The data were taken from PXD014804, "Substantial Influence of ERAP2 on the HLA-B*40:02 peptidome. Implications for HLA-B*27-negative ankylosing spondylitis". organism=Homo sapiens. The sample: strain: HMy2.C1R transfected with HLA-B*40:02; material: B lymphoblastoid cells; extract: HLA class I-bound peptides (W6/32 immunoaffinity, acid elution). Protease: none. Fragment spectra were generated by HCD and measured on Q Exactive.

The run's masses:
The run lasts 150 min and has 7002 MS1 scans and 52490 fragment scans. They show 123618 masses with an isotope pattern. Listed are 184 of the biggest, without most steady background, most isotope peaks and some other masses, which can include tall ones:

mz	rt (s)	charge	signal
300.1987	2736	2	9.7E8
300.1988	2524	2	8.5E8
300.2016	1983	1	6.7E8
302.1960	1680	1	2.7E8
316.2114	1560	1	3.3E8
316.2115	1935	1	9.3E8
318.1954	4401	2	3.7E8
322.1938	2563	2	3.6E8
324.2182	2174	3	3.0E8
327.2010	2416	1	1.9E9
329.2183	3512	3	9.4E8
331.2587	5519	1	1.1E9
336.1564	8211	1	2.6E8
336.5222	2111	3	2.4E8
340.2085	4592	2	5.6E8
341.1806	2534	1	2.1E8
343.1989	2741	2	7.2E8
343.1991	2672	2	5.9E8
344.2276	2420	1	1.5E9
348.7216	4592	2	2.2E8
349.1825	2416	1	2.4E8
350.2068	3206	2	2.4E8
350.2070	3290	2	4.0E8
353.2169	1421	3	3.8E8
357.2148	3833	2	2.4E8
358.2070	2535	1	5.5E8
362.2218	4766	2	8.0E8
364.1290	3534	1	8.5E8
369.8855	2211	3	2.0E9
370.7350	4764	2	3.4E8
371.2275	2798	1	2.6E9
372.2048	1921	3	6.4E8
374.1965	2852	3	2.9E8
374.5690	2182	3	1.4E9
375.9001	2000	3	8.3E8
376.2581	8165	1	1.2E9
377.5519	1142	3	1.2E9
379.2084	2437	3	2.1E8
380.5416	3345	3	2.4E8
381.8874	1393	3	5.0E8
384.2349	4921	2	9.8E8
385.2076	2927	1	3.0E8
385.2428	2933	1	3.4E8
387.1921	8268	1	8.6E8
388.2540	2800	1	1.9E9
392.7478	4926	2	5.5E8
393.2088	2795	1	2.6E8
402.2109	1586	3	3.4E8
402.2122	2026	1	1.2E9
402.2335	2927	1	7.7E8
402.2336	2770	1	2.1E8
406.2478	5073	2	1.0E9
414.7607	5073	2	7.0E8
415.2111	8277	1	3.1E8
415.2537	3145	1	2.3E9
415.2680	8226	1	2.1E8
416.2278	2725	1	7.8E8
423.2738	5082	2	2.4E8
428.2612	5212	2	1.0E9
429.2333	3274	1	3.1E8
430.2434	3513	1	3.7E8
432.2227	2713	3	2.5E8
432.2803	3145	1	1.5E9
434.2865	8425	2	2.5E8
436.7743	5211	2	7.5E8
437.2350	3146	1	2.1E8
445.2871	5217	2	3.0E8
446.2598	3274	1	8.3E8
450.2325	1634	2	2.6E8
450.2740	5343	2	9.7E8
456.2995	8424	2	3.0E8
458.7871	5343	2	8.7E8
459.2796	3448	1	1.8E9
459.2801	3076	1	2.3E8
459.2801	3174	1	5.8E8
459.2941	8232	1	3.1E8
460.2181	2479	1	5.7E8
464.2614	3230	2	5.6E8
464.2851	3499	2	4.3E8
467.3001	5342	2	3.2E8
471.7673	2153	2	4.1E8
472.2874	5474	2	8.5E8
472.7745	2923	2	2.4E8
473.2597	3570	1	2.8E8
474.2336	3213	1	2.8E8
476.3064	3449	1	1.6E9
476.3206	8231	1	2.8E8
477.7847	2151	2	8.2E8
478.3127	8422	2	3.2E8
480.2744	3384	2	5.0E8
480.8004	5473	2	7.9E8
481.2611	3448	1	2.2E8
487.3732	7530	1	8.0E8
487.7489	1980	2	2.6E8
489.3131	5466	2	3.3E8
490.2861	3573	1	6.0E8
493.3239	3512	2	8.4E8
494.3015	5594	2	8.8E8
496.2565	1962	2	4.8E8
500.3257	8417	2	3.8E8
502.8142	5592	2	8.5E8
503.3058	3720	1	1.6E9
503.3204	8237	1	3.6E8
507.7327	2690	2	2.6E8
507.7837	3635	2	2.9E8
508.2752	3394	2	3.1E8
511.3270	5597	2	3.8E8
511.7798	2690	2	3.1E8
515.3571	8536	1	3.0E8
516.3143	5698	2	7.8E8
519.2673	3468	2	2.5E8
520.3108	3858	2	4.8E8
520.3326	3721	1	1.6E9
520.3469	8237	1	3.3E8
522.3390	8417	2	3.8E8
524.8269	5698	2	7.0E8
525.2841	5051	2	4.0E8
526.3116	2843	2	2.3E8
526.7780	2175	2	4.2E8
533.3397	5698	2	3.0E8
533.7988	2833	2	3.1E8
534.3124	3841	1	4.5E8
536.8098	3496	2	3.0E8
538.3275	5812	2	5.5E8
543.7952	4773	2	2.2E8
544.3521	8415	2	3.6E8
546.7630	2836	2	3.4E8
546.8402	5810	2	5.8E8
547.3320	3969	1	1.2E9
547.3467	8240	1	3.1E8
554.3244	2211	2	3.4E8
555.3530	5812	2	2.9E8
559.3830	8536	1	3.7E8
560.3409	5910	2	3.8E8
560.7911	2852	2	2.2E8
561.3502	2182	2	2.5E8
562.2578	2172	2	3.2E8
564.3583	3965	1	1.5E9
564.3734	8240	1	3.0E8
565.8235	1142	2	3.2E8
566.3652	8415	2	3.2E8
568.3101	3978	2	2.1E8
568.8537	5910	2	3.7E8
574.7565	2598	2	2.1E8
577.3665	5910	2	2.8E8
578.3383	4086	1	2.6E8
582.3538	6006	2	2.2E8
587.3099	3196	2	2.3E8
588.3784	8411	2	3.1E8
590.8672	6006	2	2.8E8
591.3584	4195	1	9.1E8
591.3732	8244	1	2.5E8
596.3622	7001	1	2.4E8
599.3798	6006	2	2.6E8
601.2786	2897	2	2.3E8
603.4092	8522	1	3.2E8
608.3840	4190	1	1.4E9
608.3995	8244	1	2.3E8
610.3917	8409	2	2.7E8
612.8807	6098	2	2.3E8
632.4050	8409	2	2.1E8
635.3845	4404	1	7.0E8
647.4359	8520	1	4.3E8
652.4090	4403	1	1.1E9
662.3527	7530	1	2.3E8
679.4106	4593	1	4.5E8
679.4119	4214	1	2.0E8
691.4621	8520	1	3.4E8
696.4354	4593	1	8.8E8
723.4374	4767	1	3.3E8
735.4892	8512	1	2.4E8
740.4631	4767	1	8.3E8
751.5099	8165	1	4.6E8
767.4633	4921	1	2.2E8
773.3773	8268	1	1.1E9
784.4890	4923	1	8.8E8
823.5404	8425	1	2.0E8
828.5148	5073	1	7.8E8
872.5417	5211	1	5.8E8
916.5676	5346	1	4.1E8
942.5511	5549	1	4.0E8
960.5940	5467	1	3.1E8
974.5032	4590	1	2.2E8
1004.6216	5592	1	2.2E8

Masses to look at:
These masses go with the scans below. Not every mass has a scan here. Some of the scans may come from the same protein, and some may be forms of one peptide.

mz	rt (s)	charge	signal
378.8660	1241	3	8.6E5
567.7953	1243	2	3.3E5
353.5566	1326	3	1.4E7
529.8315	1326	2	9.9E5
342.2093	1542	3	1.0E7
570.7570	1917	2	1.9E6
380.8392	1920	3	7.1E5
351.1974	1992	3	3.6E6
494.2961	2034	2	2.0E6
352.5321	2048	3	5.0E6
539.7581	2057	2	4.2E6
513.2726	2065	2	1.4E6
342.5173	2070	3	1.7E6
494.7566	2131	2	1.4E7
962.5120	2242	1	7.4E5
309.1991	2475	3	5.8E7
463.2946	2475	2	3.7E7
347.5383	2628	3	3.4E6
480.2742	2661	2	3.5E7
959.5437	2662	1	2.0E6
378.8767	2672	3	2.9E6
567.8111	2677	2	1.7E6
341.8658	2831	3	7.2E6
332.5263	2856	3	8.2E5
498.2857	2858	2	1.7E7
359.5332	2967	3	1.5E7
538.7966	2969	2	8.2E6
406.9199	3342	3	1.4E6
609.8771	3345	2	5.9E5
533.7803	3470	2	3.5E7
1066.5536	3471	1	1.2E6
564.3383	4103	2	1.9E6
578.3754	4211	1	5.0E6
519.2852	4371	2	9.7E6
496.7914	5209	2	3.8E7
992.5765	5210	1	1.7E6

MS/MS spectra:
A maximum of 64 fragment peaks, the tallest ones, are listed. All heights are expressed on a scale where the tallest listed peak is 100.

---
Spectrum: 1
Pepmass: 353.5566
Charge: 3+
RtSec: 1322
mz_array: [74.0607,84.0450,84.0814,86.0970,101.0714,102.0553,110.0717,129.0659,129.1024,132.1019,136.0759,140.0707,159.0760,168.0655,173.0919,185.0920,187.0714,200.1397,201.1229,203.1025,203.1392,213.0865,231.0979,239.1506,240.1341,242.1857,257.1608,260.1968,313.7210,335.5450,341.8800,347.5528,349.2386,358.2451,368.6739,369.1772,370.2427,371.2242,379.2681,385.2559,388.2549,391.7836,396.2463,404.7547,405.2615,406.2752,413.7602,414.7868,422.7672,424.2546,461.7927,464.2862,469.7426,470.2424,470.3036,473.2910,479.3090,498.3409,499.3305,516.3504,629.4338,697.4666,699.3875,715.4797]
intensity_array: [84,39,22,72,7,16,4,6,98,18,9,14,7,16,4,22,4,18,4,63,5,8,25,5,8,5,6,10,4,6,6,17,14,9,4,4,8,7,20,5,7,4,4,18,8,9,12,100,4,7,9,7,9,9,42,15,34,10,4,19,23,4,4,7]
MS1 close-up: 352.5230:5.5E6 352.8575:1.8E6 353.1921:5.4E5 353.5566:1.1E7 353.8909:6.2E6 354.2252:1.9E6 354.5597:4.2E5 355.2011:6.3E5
Candidate peptides:
* TEAKIKQKL [very strong, 99%]
Protein: Structural maintenance of chromosomes protein 1A (SMC1A, Q14683)
Labelled peaks: 74.0607 a1, 84.0450 E-H2O immonium, 84.0814 K-NH3 immonium, 86.0970 L/I immonium, 101.0714 Q immonium, 102.0553 E immonium, 132.1019 y1, 200.1397 internal AK, 203.1025 a2, 213.0865 b2-H2O, 231.0979 b2, 242.1857 y2-H2O, 257.1608 internal KQ, 260.1968 y2, 347.5528 precursor-H2O+++, 370.2427 y3-H2O, 379.2681 y6++, 385.2559 internal KQK, 388.2549 y3, 406.2752 y7-NH3++, 414.7868 y7++, 464.2862 b8++, 470.3036 y8-H2O++, 479.3090 y8++, 498.3409 y4-H2O, 516.3504 y4, 629.4338 y5

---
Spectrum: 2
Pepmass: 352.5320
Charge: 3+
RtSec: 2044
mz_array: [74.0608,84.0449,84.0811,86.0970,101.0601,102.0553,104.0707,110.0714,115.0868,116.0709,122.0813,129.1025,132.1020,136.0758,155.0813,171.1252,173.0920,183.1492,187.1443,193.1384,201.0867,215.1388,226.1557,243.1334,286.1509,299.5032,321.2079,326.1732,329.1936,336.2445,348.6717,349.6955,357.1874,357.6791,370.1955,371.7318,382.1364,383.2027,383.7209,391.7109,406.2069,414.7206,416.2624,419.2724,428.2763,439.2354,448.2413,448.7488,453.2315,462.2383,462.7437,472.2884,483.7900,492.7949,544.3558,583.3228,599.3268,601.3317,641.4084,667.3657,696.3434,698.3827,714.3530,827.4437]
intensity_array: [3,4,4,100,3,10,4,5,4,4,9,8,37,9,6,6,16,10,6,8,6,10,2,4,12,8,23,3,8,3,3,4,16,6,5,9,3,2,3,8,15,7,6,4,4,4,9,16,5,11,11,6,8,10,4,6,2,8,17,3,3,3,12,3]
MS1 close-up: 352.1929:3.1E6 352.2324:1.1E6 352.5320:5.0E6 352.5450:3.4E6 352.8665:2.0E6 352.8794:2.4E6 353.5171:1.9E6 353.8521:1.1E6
Candidate peptides:
* AERNKDPIL [very strong, 99%]
Protein: Methyltransferase-like 26 (METTL26, Q96S19)
Labelled peaks: 84.0449 E-H2O immonium, 84.0811 K-NH3 immonium, 86.0970 L/I immonium, 102.0553 E immonium, 132.1020 y1, 173.0920 a2, 201.0867 b2, 286.1509 internal ER, 326.1732 internal DPI, 329.1936 a3, 348.6717 b6-H2O++, 357.1874 b3, 357.6791 b6++, 406.2069 b7++, 462.7437 b8++, 599.3268 b5, 696.3434 b6-H2O, 714.3530 b6

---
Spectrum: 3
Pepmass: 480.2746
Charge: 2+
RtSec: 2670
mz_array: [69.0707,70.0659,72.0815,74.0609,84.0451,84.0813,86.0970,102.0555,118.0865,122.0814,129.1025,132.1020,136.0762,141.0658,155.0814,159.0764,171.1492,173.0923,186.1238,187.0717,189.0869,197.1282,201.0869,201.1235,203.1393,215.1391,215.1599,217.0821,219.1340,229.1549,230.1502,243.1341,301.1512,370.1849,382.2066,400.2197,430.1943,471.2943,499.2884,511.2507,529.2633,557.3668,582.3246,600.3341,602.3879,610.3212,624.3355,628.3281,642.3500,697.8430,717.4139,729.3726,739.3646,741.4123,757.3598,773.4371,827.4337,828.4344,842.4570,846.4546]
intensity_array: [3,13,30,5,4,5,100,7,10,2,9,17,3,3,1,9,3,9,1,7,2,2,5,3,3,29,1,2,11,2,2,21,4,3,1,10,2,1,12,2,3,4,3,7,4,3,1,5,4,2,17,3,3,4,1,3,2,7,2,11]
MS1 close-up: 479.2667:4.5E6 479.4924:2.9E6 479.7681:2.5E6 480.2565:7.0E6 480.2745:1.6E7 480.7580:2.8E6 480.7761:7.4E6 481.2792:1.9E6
Candidate peptides:
* IEDGKVVTV [very strong, 99%]
Protein: Nuclear migration protein nudC (NUDC, Q9Y266)
Labelled peaks: 72.0815 V immonium, 74.0609 T immonium, 84.0451 E-H2O immonium, 84.0813 K-NH3 immonium, 86.0970 L/I immonium, 102.0555 E immonium, 118.0865 y1, 186.1238 internal GK, 201.1235 y2-H2O, 215.1391 a2, 219.1340 y2, 243.1341 b2, 301.1512 internal DGK, 400.2197 internal DGKV, 430.1943 internal EDGK, 602.3879 y6, 624.3355 b6-H2O, 642.3500 b6, 717.4139 y7, 741.4123 b7, 842.4570 b8, 846.4546 y8

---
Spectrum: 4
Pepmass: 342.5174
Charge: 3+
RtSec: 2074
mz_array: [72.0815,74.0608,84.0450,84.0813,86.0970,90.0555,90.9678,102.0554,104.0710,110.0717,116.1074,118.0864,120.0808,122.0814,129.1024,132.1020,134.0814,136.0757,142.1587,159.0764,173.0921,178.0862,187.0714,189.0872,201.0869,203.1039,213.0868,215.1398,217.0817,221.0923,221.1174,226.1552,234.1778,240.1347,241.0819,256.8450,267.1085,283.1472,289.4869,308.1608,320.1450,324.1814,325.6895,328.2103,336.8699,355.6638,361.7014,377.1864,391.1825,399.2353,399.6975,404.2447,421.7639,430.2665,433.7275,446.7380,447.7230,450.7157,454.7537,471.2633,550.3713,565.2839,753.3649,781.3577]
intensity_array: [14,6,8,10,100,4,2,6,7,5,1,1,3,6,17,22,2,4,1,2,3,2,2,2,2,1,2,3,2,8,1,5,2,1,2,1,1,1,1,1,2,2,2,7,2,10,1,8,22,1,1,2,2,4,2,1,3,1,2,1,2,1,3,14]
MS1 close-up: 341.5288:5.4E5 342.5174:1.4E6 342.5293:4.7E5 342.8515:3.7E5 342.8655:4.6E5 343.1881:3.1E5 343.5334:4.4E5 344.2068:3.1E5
Candidate peptides:
* SEHERAAIL [very strong, 98%]
Protein: GATOR1 complex protein NPRL3 (NPRL3, Q12980)
Labelled peaks: 84.0450 E-H2O immonium, 86.0970 L/I immonium, 102.0554 E immonium, 110.0717 H immonium, 132.1020 y1, 189.0872 a2, 217.0817 b2, 267.1085 internal EH, 320.1450 b5++, 355.6638 b6++, 391.1825 b7++, 447.7230 b8++, 753.3649 a7, 781.3577 b7

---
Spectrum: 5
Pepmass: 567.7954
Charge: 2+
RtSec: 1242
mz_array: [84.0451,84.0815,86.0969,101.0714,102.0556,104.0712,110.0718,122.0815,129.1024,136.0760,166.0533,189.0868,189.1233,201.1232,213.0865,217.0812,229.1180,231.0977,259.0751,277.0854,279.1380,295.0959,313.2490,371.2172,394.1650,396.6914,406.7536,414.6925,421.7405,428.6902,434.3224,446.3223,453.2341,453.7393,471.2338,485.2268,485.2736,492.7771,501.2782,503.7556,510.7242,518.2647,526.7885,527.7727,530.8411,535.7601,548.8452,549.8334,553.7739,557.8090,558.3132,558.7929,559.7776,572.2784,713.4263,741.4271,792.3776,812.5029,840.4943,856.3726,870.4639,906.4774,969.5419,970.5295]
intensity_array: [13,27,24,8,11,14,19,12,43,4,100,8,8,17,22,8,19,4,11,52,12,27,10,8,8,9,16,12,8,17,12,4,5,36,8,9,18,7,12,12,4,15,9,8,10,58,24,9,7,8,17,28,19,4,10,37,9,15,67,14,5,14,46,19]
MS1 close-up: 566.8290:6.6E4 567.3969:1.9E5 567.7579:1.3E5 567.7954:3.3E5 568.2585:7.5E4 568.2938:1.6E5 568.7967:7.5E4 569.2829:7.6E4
Candidate peptides:
* VEKREVVEM[Oxidation] [very strong, 99%]
Protein: Dedicator of cytokinesis protein 4 (DOCK4, Q8N1I0)
Labelled peaks: 84.0451 E-H2O immonium, 84.0815 K-NH3 immonium, 102.0556 E immonium, 166.0533 y1, 201.1232 a2, 229.1180 b2, 231.0977 y2-CH4SO, 277.0854 y2-H2O, 295.0959 y2, 371.2172 b6++, 394.1650 y3, 421.7405 y7-CH4SO++, 453.7393 y7++, 485.2736 b8++, 518.2647 y8++, 558.7929 precursor-H2O++, 741.4271 b6, 812.5029 a7, 840.4943 b7, 906.4774 y7, 969.5419 b8

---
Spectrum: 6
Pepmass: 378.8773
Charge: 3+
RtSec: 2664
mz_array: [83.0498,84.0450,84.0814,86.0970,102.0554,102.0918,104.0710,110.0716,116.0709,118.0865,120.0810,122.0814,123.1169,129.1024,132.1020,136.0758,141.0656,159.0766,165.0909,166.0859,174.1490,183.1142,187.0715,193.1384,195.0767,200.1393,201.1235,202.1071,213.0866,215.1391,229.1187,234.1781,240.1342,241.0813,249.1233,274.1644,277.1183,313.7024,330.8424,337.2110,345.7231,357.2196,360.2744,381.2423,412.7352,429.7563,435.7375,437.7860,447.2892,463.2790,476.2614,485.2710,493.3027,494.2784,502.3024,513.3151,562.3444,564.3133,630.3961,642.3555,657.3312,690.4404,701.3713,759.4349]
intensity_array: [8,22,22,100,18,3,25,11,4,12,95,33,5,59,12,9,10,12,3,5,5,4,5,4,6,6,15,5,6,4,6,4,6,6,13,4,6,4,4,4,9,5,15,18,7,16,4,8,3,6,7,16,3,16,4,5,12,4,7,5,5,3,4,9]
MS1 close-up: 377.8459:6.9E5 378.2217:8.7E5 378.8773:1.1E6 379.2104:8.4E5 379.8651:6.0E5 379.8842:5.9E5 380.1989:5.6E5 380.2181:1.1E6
Candidate peptides:
* FEVEKREVV [very strong, 99%]
Protein: Dedicator of cytokinesis protein 4 (DOCK4, Q8N1I0)
Labelled peaks: 84.0450 E-H2O immonium, 84.0814 K-NH3 immonium, 102.0554 E immonium, 118.0865 y1, 120.0810 F immonium, 249.1233 a2, 277.1183 b2, 429.7563 y7++, 485.2710 y4-NH3, 494.2784 y8++, 502.3024 y4, 513.3151 internal VEKR, 630.3961 y5, 759.4349 y6

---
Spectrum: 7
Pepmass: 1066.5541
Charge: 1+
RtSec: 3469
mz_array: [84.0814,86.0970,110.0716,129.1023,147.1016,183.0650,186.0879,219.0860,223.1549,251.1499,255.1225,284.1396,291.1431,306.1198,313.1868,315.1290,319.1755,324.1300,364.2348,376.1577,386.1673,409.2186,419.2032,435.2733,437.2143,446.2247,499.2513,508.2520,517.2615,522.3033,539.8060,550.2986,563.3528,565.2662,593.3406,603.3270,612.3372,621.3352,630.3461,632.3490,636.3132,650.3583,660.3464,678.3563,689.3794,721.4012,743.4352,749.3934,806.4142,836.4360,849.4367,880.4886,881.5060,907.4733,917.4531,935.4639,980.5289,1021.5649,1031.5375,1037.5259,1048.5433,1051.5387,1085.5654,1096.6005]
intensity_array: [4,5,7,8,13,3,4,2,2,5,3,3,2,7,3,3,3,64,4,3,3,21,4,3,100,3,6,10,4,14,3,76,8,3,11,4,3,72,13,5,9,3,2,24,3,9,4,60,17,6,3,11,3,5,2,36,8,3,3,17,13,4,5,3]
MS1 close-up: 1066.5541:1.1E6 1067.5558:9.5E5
Candidate peptides:
* GEHIIAGAGEL [very strong, 99%]
Protein: Elongation factor 2 (EEF2, P13639)
Labelled peaks: 86.0970 L/I immonium, 110.0716 H immonium, 186.0879 internal GAG, 223.1549 internal HI-CO, 251.1499 internal HI, 313.1868 internal IAGA, 315.1290 internal GAGE, 324.1300 b3, 364.2348 internal HII, 409.2186 a4, 435.2733 internal HIIA, 437.2143 b4, 446.2247 y5, 499.2513 y6-H2O, 517.2615 y6, 522.3033 a5, 550.2986 b5, 593.3406 a6, 603.3270 b6-H2O, 612.3372 y7-H2O, 621.3352 b6, 630.3461 y7, 650.3583 a7, 660.3464 b7-H2O, 678.3563 b7, 721.4012 a8, 743.4352 y8, 749.3934 b8, 806.4142 b9, 880.4886 y9, 917.4531 b10-H2O, 935.4639 b10, 1048.5433 precursor-H2O

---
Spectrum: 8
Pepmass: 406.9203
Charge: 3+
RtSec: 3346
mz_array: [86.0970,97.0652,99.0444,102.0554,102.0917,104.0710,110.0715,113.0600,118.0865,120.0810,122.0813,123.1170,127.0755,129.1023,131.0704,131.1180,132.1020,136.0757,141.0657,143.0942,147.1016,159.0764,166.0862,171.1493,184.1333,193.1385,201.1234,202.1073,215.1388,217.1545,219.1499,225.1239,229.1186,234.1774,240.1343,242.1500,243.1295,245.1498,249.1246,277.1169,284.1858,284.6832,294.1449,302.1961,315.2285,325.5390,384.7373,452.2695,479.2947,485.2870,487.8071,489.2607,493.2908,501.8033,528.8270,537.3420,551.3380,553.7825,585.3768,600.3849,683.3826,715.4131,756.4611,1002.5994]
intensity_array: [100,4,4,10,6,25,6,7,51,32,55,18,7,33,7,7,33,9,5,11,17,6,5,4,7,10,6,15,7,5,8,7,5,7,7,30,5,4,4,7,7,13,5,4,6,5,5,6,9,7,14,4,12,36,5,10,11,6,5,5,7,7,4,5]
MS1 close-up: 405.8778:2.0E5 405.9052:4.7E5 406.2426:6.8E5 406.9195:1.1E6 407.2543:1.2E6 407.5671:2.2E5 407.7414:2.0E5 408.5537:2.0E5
Candidate peptides:
* KEKKIEFVVV [strong, 90%]
Protein: Trifunctional purine biosynthetic protein adenosine-3 (GART, P22102)
Labelled peaks: 86.0970 L/I immonium, 102.0554 E immonium, 118.0865 y1, 120.0810 F immonium, 217.1545 y2, 240.1343 b2-H2O, 452.2695 b7++, 493.2908 b8-NH3++, 501.8033 b8++, 551.3380 b9++, 756.4611 b6, 1002.5994 b8

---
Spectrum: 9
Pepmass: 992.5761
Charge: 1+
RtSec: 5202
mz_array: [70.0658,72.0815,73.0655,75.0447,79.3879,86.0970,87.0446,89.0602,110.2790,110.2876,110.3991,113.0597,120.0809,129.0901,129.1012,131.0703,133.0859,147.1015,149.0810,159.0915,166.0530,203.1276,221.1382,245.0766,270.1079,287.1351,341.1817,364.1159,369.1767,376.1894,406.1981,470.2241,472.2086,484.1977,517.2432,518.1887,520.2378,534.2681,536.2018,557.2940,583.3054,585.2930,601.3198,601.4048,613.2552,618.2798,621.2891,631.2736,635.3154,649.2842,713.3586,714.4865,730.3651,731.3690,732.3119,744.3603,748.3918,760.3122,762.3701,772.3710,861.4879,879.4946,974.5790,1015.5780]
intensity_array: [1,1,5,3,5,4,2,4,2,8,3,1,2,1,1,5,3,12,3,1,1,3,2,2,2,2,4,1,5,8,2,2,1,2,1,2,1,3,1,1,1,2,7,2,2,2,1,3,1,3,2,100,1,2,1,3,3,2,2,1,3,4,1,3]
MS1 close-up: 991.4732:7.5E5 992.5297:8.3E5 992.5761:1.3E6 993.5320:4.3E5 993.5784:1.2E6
Candidate peptides:
* YDVRTILL [strong, 95%]
Protein: Ubiquitin-conjugating enzyme E2 C (UBE2C, O00762)
Labelled peaks: 72.0815 V immonium, 86.0970 L/I immonium, 517.2432 b4-NH3, 534.2681 b4, 618.2798 b5-NH3, 635.3154 b5, 714.4865 y6, 731.3690 b6-NH3, 748.3918 b6, 861.4879 b7, 974.5790 precursor-H2O

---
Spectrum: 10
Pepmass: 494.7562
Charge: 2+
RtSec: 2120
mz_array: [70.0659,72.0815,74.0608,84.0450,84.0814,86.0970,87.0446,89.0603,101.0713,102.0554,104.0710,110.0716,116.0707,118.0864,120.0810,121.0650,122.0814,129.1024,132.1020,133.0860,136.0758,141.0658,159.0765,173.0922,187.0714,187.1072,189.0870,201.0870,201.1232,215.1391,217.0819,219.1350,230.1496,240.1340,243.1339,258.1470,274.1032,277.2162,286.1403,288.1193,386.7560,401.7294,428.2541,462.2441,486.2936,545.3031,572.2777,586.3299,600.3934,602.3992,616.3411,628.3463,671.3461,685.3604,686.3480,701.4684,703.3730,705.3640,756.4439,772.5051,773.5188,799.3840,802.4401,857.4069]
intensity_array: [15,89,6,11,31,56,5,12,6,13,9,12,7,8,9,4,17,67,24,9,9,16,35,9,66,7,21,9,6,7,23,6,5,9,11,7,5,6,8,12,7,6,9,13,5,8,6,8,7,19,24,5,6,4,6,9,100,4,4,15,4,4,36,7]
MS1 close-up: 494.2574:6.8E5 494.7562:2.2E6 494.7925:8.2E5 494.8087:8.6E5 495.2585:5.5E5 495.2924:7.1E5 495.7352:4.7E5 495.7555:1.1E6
Candidate peptides:
* GEVSARQEL [very strong, 99%]
Protein: Elongation factor 2 (EEF2, P13639)
Labelled peaks: 72.0815 V immonium, 84.0450 E-H2O immonium, 86.0970 L/I immonium, 101.0713 Q immonium, 102.0554 E immonium, 132.1020 y1, 159.0765 a2, 187.0714 b2, 187.1072 internal VS, 243.1339 y2-H2O, 258.1470 a3, 286.1403 b3, 401.7294 y7++, 545.3031 y4, 616.3411 y5, 685.3604 y6-H2O, 686.3480 y6-NH3, 703.3730 y6, 802.4401 y7, 857.4069 b8

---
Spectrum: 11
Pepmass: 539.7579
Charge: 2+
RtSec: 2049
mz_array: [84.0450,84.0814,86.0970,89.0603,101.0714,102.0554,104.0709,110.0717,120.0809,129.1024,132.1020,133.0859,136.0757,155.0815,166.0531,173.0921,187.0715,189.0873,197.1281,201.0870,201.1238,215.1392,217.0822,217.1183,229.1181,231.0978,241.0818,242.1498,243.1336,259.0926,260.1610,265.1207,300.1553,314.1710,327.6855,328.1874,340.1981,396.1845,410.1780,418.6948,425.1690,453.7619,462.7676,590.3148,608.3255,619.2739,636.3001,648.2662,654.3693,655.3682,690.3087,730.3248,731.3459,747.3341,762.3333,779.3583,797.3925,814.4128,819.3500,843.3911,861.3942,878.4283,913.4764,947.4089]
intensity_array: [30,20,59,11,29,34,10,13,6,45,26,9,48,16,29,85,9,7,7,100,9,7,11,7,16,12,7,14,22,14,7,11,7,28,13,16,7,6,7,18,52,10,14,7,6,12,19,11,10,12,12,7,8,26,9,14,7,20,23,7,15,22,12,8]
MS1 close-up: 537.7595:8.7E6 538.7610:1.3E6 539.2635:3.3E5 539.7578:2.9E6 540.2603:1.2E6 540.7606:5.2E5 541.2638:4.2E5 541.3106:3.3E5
Candidate peptides:
* AEVKDM[Oxidation]EQL [very strong, 98%]
Protein: ATP-dependent DNA helicase DDX11 (DDX11, Q96FC9) (or a close relative)
Labelled peaks: 84.0450 E-H2O immonium, 84.0814 K-NH3 immonium, 86.0970 L/I immonium, 101.0714 Q immonium, 102.0554 E immonium, 132.1020 y1, 173.0921 a2, 201.0870 b2, 242.1498 y2-H2O, 243.1336 y2-NH3, 260.1610 y2, 300.1553 b3, 410.1780 b7++, 690.3087 b6, 762.3333 y6-NH3, 779.3583 y6, 819.3500 b7, 861.3942 y7-NH3, 878.4283 y7, 947.4089 b8

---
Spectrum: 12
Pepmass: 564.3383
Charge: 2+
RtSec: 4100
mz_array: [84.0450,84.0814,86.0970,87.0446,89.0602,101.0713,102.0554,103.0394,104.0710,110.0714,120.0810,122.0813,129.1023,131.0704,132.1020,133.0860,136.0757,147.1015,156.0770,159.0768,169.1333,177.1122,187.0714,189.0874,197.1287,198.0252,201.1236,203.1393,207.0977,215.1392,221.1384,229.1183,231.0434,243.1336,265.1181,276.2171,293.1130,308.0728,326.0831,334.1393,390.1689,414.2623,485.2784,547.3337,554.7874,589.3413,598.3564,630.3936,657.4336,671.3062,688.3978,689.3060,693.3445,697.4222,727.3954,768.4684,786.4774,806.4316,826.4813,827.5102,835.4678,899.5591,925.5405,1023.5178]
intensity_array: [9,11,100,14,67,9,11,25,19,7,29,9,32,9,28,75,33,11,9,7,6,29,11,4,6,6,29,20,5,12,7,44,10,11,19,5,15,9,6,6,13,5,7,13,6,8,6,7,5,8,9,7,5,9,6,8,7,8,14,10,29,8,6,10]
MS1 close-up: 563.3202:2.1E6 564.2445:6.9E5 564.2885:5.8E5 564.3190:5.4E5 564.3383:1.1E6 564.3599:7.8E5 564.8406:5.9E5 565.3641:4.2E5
Candidate peptides:
* VEIEQKVVAL [very strong, 99%]
Protein: Nesprin-1 (SYNE1, Q8NF91)
Labelled peaks: 84.0450 E-H2O immonium, 84.0814 K-NH3 immonium, 86.0970 L/I immonium, 101.0713 Q immonium, 102.0554 E immonium, 132.1020 y1, 201.1236 a2, 203.1393 y2, 229.1183 b2, 657.4336 y6, 727.3954 b6, 768.4684 y7-H2O, 786.4774 y7, 826.4813 b7, 899.5591 y8, 925.5405 b8

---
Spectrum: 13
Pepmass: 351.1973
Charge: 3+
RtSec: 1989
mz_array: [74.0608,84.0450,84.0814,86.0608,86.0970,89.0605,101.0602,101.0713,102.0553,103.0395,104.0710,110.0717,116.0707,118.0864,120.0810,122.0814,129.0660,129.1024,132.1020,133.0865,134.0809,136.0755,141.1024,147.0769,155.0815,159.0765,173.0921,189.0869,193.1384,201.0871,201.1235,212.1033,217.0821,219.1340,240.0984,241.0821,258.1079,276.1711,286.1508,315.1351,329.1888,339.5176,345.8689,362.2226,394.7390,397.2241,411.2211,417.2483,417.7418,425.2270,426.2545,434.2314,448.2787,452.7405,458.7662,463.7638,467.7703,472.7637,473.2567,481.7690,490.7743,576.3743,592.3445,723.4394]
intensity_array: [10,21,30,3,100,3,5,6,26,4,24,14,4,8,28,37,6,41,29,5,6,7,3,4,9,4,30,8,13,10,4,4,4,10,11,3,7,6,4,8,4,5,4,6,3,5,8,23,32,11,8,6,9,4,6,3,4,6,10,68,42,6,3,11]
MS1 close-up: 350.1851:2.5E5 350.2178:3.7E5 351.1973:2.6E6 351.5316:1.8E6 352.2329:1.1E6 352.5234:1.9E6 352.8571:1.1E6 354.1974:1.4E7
Candidate peptides:
* AEQFKKTSL [very strong, 99%]
Protein: A-kinase anchor protein 8 (AKAP8, O43823)
Labelled peaks: 74.0608 T immonium, 84.0450 E-H2O immonium, 84.0814 K-NH3 immonium, 86.0970 L/I immonium, 101.0713 Q immonium, 102.0553 E immonium, 120.0810 F immonium, 132.1020 y1, 173.0921 a2, 189.0869 internal TS, 201.0871 b2, 201.1235 y2-H2O, 219.1340 y2, 240.0984 internal EQ-H2O, 258.1079 internal EQ, 276.1711 internal FK, 362.2226 y6++, 417.2483 y7-H2O++, 417.7418 y7-NH3++, 426.2545 y7++, 448.2787 y4, 481.7690 y8-H2O++, 490.7743 y8++, 576.3743 y5, 723.4394 y6

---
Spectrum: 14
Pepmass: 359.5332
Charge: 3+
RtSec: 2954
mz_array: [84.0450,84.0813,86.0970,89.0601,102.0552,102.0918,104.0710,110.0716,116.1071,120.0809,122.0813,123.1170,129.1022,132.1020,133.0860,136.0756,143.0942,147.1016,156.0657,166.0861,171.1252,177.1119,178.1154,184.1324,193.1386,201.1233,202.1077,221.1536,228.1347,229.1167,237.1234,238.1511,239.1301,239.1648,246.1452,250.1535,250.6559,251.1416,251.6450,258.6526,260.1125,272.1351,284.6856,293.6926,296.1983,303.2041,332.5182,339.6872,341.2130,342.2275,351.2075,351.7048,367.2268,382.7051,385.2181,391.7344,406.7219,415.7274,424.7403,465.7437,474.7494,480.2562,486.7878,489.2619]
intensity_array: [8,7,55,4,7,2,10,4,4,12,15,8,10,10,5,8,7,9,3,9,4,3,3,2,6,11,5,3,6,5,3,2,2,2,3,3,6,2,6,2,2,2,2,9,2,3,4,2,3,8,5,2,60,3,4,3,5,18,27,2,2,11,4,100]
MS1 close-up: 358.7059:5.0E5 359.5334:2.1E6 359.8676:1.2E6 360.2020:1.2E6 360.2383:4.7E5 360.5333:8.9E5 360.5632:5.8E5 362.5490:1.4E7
Candidate peptides:
* VEDARRIAF [very strong, 98%]
Protein: Structural maintenance of chromosomes protein 1A (SMC1A, Q14683)
Labelled peaks: 84.0450 E-H2O immonium, 86.0970 L/I immonium, 102.0552 E immonium, 120.0809 F immonium, 166.0861 y1, 201.1233 a2, 229.1167 b2, 237.1234 y2, 367.2268 y6++, 424.7403 y7++, 480.2562 y8-H2O++, 489.2619 y8++

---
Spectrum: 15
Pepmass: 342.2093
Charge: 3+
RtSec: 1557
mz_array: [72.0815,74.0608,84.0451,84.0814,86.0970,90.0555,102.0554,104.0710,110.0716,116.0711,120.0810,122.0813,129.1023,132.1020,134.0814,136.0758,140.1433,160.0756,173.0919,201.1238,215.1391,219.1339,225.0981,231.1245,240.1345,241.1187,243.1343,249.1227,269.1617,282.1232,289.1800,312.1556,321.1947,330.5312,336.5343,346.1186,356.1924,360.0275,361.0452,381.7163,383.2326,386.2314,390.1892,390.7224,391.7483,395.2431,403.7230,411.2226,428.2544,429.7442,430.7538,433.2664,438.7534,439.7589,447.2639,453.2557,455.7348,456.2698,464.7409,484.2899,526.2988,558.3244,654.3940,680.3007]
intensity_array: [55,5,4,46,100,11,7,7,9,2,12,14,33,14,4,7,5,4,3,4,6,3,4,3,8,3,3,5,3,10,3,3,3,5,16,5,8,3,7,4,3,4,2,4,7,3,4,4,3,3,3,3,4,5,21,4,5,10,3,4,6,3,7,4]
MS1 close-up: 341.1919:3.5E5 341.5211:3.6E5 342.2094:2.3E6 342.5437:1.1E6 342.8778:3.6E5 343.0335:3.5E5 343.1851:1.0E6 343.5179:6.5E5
Candidate peptides:
* KELGIKHSL [moderate, 75%]
* KEAVIKHSL [very weak, 25%]
Protein: Liprin-beta-1 (PPFIBP1, Q86W92), if the peptide is right
Labelled peaks (top candidate): 84.0451 E-H2O immonium, 84.0814 K-NH3 immonium, 86.0970 L/I immonium, 102.0554 E immonium, 110.0716 H immonium, 132.1020 y1, 201.1238 y2-H2O, 219.1339 y2, 240.1345 b2-H2O, 241.1187 b2-NH3, 336.5343 precursor-NH3+++, 356.1924 y3, 411.2226 b4-NH3, 428.2544 b4, 438.7534 b8-NH3++, 439.7589 y8-H2O++, 447.2639 b8++, 484.2899 y4, 654.3940 y6

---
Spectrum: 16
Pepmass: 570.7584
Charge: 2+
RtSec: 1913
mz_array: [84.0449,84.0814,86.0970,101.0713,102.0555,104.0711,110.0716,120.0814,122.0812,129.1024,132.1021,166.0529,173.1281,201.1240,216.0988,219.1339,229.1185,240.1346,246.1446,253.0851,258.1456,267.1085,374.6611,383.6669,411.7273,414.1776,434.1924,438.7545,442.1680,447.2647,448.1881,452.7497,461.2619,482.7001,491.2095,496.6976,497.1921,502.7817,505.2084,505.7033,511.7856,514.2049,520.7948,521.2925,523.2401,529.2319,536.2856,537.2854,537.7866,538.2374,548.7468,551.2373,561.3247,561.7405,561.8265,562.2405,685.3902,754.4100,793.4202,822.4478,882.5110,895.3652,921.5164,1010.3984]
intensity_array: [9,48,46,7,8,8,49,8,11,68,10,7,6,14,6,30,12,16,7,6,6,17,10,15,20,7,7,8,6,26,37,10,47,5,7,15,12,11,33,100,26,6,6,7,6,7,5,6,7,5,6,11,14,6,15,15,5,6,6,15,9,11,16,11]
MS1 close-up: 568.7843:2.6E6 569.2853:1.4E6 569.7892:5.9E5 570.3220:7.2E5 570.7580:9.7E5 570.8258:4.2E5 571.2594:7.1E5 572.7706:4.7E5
Candidate peptides:
* HEFHSQENL [very strong, 99%]
Protein: StAR-related lipid transfer protein 13 (STARD13, Q9Y3M8)
Labelled peaks: 84.0449 E-H2O immonium, 86.0970 L/I immonium, 101.0713 Q immonium, 102.0555 E immonium, 110.0716 H immonium, 120.0814 F immonium, 132.1021 y1, 229.1185 y2-NH3, 246.1446 y2, 267.1085 b2, 374.6611 b6-H2O++, 383.6669 b6++, 414.1776 b3, 448.1881 b7++, 496.6976 b8-NH3++, 505.2084 b8++, 523.2401 a4, 551.2373 b4, 562.2405 precursor-NH3++, 895.3652 b7
Apparently also in the isolation window: KEKGLEHVTV, 2+, precursor 570.32. Ions: 219.1339 y2, 258.1456 b2, 685.3902 b6, 754.4100 y7, 822.4478 b7, 921.5164 b8

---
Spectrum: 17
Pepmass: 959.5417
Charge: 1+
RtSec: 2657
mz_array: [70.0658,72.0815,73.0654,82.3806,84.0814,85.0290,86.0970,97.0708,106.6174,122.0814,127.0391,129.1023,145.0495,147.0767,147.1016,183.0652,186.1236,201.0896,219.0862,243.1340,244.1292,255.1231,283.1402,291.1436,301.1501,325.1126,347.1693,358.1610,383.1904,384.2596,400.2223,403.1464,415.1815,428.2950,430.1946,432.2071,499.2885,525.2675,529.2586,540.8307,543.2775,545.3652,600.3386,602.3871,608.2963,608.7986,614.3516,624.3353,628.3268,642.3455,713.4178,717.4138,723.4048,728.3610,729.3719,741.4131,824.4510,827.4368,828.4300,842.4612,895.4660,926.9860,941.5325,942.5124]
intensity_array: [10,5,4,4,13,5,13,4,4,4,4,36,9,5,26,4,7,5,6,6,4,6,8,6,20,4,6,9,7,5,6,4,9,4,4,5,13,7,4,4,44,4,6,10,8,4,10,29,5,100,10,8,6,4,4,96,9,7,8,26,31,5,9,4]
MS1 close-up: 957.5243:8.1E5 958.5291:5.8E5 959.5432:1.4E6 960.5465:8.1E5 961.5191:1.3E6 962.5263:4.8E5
Same neutral mass as scan 3, at another charge and at about the same time. The peaks in common include that scan's b2, b6, b7, b8, y6 and y7.
Candidate peptides:
* IEDGKVVTV [very strong, 99%]
Protein: Nuclear migration protein nudC (NUDC, Q9Y266)
Labelled peaks: 72.0815 V immonium, 84.0814 K-NH3 immonium, 86.0970 L/I immonium, 186.1236 internal GK, 243.1340 b2, 301.1501 internal DGK, 358.1610 b3, 384.2596 internal GKVV, 415.1815 b4, 430.1946 internal EDGK, 525.2675 b5-H2O, 543.2775 b5, 545.3652 y5, 602.3871 y6, 614.3516 a6, 624.3353 b6-H2O, 642.3455 b6, 713.4178 a7, 717.4138 y7, 723.4048 b7-H2O, 741.4131 b7, 824.4510 b8-H2O, 842.4612 b8, 941.5325 precursor-H2O, 942.5124 precursor-NH3

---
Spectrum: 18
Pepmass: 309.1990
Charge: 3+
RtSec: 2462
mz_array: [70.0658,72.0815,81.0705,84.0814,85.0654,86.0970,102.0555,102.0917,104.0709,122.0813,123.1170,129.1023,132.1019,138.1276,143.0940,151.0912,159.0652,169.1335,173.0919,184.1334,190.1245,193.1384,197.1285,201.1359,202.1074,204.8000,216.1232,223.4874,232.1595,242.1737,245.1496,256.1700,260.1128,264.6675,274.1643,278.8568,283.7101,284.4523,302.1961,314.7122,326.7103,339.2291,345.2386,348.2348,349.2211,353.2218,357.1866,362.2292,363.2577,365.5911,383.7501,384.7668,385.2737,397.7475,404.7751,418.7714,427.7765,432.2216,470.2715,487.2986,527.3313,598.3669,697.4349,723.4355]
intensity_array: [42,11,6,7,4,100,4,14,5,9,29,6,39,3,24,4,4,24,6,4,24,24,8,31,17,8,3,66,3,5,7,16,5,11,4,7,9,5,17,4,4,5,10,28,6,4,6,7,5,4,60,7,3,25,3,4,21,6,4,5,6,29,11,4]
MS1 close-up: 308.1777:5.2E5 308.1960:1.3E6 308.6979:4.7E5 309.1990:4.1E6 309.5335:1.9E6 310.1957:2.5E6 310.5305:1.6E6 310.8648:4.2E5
Candidate peptides:
* AERIKPVL [very strong, 99%]
Protein: Elongation factor 2 (EEF2, P13639)
Labelled peaks: 70.0658 P immonium, 72.0815 V immonium, 84.0814 K-NH3 immonium, 86.0970 L/I immonium, 102.0555 E immonium, 132.1019 y1, 173.0919 a2, 357.1866 b3, 363.2577 y6++, 397.7475 b7++, 418.7714 y7-H2O++, 427.7765 y7++, 470.2715 b4, 527.3313 internal ERIK, 598.3669 b5

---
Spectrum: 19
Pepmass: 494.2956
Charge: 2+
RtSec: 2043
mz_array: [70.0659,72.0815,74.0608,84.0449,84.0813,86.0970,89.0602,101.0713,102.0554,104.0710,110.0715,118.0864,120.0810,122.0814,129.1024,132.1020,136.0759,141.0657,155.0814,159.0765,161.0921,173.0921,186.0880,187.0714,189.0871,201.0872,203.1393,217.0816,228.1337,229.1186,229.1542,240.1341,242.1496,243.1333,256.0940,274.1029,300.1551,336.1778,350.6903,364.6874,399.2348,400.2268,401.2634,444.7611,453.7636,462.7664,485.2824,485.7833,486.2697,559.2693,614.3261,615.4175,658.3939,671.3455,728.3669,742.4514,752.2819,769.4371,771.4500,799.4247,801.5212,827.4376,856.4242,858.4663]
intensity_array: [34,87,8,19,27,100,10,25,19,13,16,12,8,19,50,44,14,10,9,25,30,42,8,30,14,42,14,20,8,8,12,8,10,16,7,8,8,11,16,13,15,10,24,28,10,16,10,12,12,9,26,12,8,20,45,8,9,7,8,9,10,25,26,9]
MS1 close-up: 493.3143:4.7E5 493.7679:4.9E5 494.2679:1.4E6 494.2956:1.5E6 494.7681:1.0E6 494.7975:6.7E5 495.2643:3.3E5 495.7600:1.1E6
Candidate peptides:
* GESVKKIQV [very strong, 98%]
Protein: Cell growth-regulating nucleolar protein (LYAR, Q9NX58)
Labelled peaks: 72.0815 V immonium, 84.0449 E-H2O immonium, 84.0813 K-NH3 immonium, 86.0970 L/I immonium, 101.0713 Q immonium, 102.0554 E immonium, 118.0864 y1, 159.0765 a2, 187.0714 b2, 228.1337 y2-H2O, 229.1186 y2-NH3, 256.0940 b3-H2O, 274.1029 b3, 401.2634 y7++, 485.7833 precursor-NH3++, 615.4175 y5, 742.4514 b7, 801.5212 y7

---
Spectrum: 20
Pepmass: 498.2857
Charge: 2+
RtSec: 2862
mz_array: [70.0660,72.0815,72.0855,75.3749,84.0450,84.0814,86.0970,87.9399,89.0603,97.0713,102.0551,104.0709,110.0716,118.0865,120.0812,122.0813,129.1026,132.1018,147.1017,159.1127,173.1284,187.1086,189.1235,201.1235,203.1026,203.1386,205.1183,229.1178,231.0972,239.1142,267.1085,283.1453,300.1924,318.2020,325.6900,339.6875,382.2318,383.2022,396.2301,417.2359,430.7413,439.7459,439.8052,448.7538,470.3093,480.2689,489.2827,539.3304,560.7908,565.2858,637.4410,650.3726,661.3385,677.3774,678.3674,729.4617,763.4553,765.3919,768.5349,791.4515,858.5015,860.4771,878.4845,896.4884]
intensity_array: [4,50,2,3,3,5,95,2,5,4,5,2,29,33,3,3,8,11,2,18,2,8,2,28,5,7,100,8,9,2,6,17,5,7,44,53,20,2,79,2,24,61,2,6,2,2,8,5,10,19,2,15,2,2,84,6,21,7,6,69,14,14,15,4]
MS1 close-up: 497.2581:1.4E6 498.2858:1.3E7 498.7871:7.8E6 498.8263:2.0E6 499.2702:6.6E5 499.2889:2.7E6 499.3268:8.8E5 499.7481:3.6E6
Candidate peptides:
* HERAAILSV [very strong, 99%]
Protein: GATOR1 complex protein NPRL3 (NPRL3, Q12980)
Labelled peaks: 72.0815 V immonium, 84.0450 E-H2O immonium, 86.0970 L/I immonium, 102.0551 E immonium, 110.0716 H immonium, 118.0865 y1, 173.1284 internal LS-CO, 187.1086 y2-H2O, 201.1235 internal LS, 205.1183 y2, 239.1142 a2, 267.1085 b2, 283.1453 b5++, 300.1924 y3-H2O, 318.2020 y3, 339.6875 b6++, 396.2301 b7++, 430.7413 b8-H2O++, 439.7459 b8++, 489.2827 precursor-H2O++, 565.2858 b5, 650.3726 a6, 661.3385 b6-NH3, 678.3674 b6, 729.4617 y7, 763.4553 a7, 791.4515 b7, 858.5015 y8, 860.4771 b8-H2O, 878.4845 b8

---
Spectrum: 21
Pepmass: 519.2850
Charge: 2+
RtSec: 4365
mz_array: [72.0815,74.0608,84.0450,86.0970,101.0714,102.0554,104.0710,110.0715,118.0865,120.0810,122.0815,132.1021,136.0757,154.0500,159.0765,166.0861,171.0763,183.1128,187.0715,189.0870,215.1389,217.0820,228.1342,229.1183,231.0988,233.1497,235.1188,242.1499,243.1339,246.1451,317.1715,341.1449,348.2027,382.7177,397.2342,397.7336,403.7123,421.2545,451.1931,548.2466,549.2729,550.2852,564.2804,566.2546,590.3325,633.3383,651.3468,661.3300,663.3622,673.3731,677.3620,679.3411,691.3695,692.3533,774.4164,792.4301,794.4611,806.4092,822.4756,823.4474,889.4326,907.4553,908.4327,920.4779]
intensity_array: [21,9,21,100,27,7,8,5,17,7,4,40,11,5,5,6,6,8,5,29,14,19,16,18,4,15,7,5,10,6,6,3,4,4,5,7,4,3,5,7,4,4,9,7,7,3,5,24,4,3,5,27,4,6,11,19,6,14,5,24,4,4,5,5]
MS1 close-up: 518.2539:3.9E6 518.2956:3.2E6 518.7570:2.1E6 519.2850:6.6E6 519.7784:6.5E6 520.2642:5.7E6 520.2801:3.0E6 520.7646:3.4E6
Candidate peptides:
* EELHGLIQV [very strong, 98%]
Protein: RAD52 motif-containing protein 1 (RDM1, Q8NG50)
Labelled peaks: 72.0815 V immonium, 84.0450 E-H2O immonium, 86.0970 L/I immonium, 101.0714 Q immonium, 102.0554 a1, 110.0715 H immonium, 118.0865 y1, 228.1342 y2-H2O, 229.1183 y2-NH3, 231.0988 a2, 246.1451 y2, 421.2545 internal LHGL, 548.2466 b5-H2O, 566.2546 b5, 651.3468 a6, 661.3300 b6-H2O, 679.3411 b6, 774.4164 b7-H2O, 792.4301 b7, 920.4779 b8
Apparently also in the isolation window: SEPHILETL, 2+, precursor 519.78. Ions: 132.1021 y1, 217.0820 b2, 233.1497 y2, 451.1931 b4, 564.2804 b5, 677.3620 b6, 806.4092 b7, 822.4756 y7, 907.4553 b8

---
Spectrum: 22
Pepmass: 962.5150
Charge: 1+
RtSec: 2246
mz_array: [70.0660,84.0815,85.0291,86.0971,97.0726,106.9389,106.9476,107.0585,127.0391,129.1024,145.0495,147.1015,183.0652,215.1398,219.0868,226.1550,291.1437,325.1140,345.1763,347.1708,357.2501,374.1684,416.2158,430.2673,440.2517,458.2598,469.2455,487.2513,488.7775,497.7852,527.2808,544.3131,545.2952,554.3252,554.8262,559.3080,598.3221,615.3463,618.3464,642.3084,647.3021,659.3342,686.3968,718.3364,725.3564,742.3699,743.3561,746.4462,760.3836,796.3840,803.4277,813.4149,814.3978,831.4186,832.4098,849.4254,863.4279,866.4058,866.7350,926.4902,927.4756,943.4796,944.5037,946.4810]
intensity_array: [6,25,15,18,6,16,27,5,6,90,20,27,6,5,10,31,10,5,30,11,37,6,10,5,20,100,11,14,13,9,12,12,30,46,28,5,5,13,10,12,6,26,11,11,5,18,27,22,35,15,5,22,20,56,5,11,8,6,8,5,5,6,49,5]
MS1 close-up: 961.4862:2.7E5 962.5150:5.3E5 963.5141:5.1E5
Candidate peptides:
* SEKISNTAI [very strong, 99%]
Protein: Trifunctional purine biosynthetic protein adenosine-3 (GART, P22102)
Labelled peaks: 84.0815 K-NH3 immonium, 86.0971 L/I immonium, 345.1763 b3, 374.1684 internal SNTA, 416.2158 internal ISNT, 430.2673 a4, 440.2517 b4-H2O, 458.2598 b4, 487.2513 y5-H2O, 527.2808 b5-H2O, 545.2952 b5, 618.3464 y6, 642.3084 b6-NH3, 659.3342 b6, 742.3699 b7-H2O, 743.3561 b7-NH3, 746.4462 y7, 760.3836 b7, 803.4277 a8, 813.4149 b8-H2O, 814.3978 b8-NH3, 831.4186 b8, 944.5037 precursor-H2O

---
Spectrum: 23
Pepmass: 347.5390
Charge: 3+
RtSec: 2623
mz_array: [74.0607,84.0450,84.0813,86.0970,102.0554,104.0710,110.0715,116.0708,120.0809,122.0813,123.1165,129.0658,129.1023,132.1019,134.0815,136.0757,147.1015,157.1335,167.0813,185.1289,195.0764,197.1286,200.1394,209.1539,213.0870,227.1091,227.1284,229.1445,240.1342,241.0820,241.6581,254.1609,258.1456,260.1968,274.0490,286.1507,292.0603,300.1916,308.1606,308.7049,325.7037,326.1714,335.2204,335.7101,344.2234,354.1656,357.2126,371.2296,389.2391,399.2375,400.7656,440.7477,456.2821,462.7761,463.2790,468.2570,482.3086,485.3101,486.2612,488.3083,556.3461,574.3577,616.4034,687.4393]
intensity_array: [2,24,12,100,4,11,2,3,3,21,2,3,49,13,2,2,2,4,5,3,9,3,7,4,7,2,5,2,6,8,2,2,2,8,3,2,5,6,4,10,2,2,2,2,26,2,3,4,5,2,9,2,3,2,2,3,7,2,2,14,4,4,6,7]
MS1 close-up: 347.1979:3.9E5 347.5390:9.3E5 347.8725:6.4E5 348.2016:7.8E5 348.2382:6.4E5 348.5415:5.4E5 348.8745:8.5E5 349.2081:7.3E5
Candidate peptides:
* [Gln->pyro-Glu]-QEILAKDIK [very strong, 98%]
Protein: Nesprin-1 (SYNE1, Q8NF91)
Labelled peaks: 74.0607 y1++, 84.0450 a1, 84.0813 K-NH3 immonium, 86.0970 L/I immonium, 102.0554 E immonium, 129.1023 y1-H2O, 157.1335 internal LA-CO, 185.1289 internal LA, 200.1394 internal AK, 213.0870 a2, 241.0820 b2, 260.1968 y2, 326.1714 a3, 335.2204 y6-H2O++, 335.7101 y6-NH3++, 344.2234 y6++, 354.1656 b3, 357.2126 y3-H2O, 400.7656 y7++, 456.2821 y8-H2O++, 485.3101 y4-H2O, 556.3461 y5-H2O, 574.3577 y5, 687.4393 y6

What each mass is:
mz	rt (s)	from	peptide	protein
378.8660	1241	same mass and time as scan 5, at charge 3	VEKREVVEM[Oxidation]	DOCK4
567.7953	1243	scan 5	VEKREVVEM[Oxidation]	DOCK4
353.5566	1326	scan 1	TEAKIKQKL	SMC1A
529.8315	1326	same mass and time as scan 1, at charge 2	TEAKIKQKL	SMC1A
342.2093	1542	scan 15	KELGIKHSL (uncertain)	PPFIBP1, if the peptide is right
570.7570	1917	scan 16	HEFHSQENL	STARD13
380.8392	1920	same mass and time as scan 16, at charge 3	HEFHSQENL	STARD13
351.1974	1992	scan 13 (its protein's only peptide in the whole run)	AEQFKKTSL	AKAP8 (rests on one peptide)
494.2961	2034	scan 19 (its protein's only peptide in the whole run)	GESVKKIQV	LYAR (rests on one peptide)
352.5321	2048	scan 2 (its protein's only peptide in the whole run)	AERNKDPIL	METTL26 (rests on one peptide)
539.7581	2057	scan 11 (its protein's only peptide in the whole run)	AEVKDM[Oxidation]EQL	DDX11 (or a close relative) (rests on one peptide)
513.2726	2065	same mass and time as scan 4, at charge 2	SEHERAAIL	NPRL3
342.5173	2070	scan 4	SEHERAAIL	NPRL3
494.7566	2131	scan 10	GEVSARQEL	EEF2
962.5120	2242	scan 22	SEKISNTAI	GART
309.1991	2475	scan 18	AERIKPVL	EEF2
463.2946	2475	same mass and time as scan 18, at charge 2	AERIKPVL	EEF2
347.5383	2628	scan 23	[Gln->pyro-Glu]-QEILAKDIK	SYNE1
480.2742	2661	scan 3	IEDGKVVTV	NUDC
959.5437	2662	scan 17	IEDGKVVTV	NUDC
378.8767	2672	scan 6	FEVEKREVV	DOCK4
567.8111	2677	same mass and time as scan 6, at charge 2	FEVEKREVV	DOCK4
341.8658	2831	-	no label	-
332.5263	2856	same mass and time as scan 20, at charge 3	HERAAILSV	NPRL3
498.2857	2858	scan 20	HERAAILSV	NPRL3
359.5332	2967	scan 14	VEDARRIAF	SMC1A
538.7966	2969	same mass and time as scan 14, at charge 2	VEDARRIAF	SMC1A
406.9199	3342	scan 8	KEKKIEFVVV	GART
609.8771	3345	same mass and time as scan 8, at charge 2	KEKKIEFVVV	GART
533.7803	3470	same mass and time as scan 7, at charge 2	GEHIIAGAGEL	EEF2
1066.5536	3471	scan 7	GEHIIAGAGEL	EEF2
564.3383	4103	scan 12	VEIEQKVVAL	SYNE1
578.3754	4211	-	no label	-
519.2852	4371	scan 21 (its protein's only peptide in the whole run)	EELHGLIQV	RDM1 (rests on one peptide)
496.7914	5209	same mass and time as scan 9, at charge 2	YDVRTILL	UBE2C
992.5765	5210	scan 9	YDVRTILL	UBE2C

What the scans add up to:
- Scans 1 and 14: 2 peptides of Structural maintenance of chromosomes protein 1A (SMC1A, Q14683). These scans cover residues 417-425 and 622-630 of its 1233 residues.
- Scans 4 and 20: 2 peptides of GATOR1 complex protein NPRL3 (NPRL3, Q12980). These scans cover residues 491-501 of its 569 residues.
- Scans 5 and 6: 2 peptides of Dedicator of cytokinesis protein 4 (DOCK4, Q8N1I0). These scans cover residues 1456-1466 of its 1966 residues.
- Scans 7, 10 and 18: 3 peptides of Elongation factor 2 (EEF2, P13639). These scans cover residues 148-155, 542-552 and 620-628 of its 858 residues.
- Scans 8 and 22: 2 peptides of Trifunctional purine biosynthetic protein adenosine-3 (GART, P22102). These scans cover residues 42-50 and 63-72 of its 1010 residues.
- Scans 12 and 23: 2 peptides of Nesprin-1 (SYNE1, Q8NF91). These scans cover residues 6131-6140 and 6419-6427 of its 8797 residues.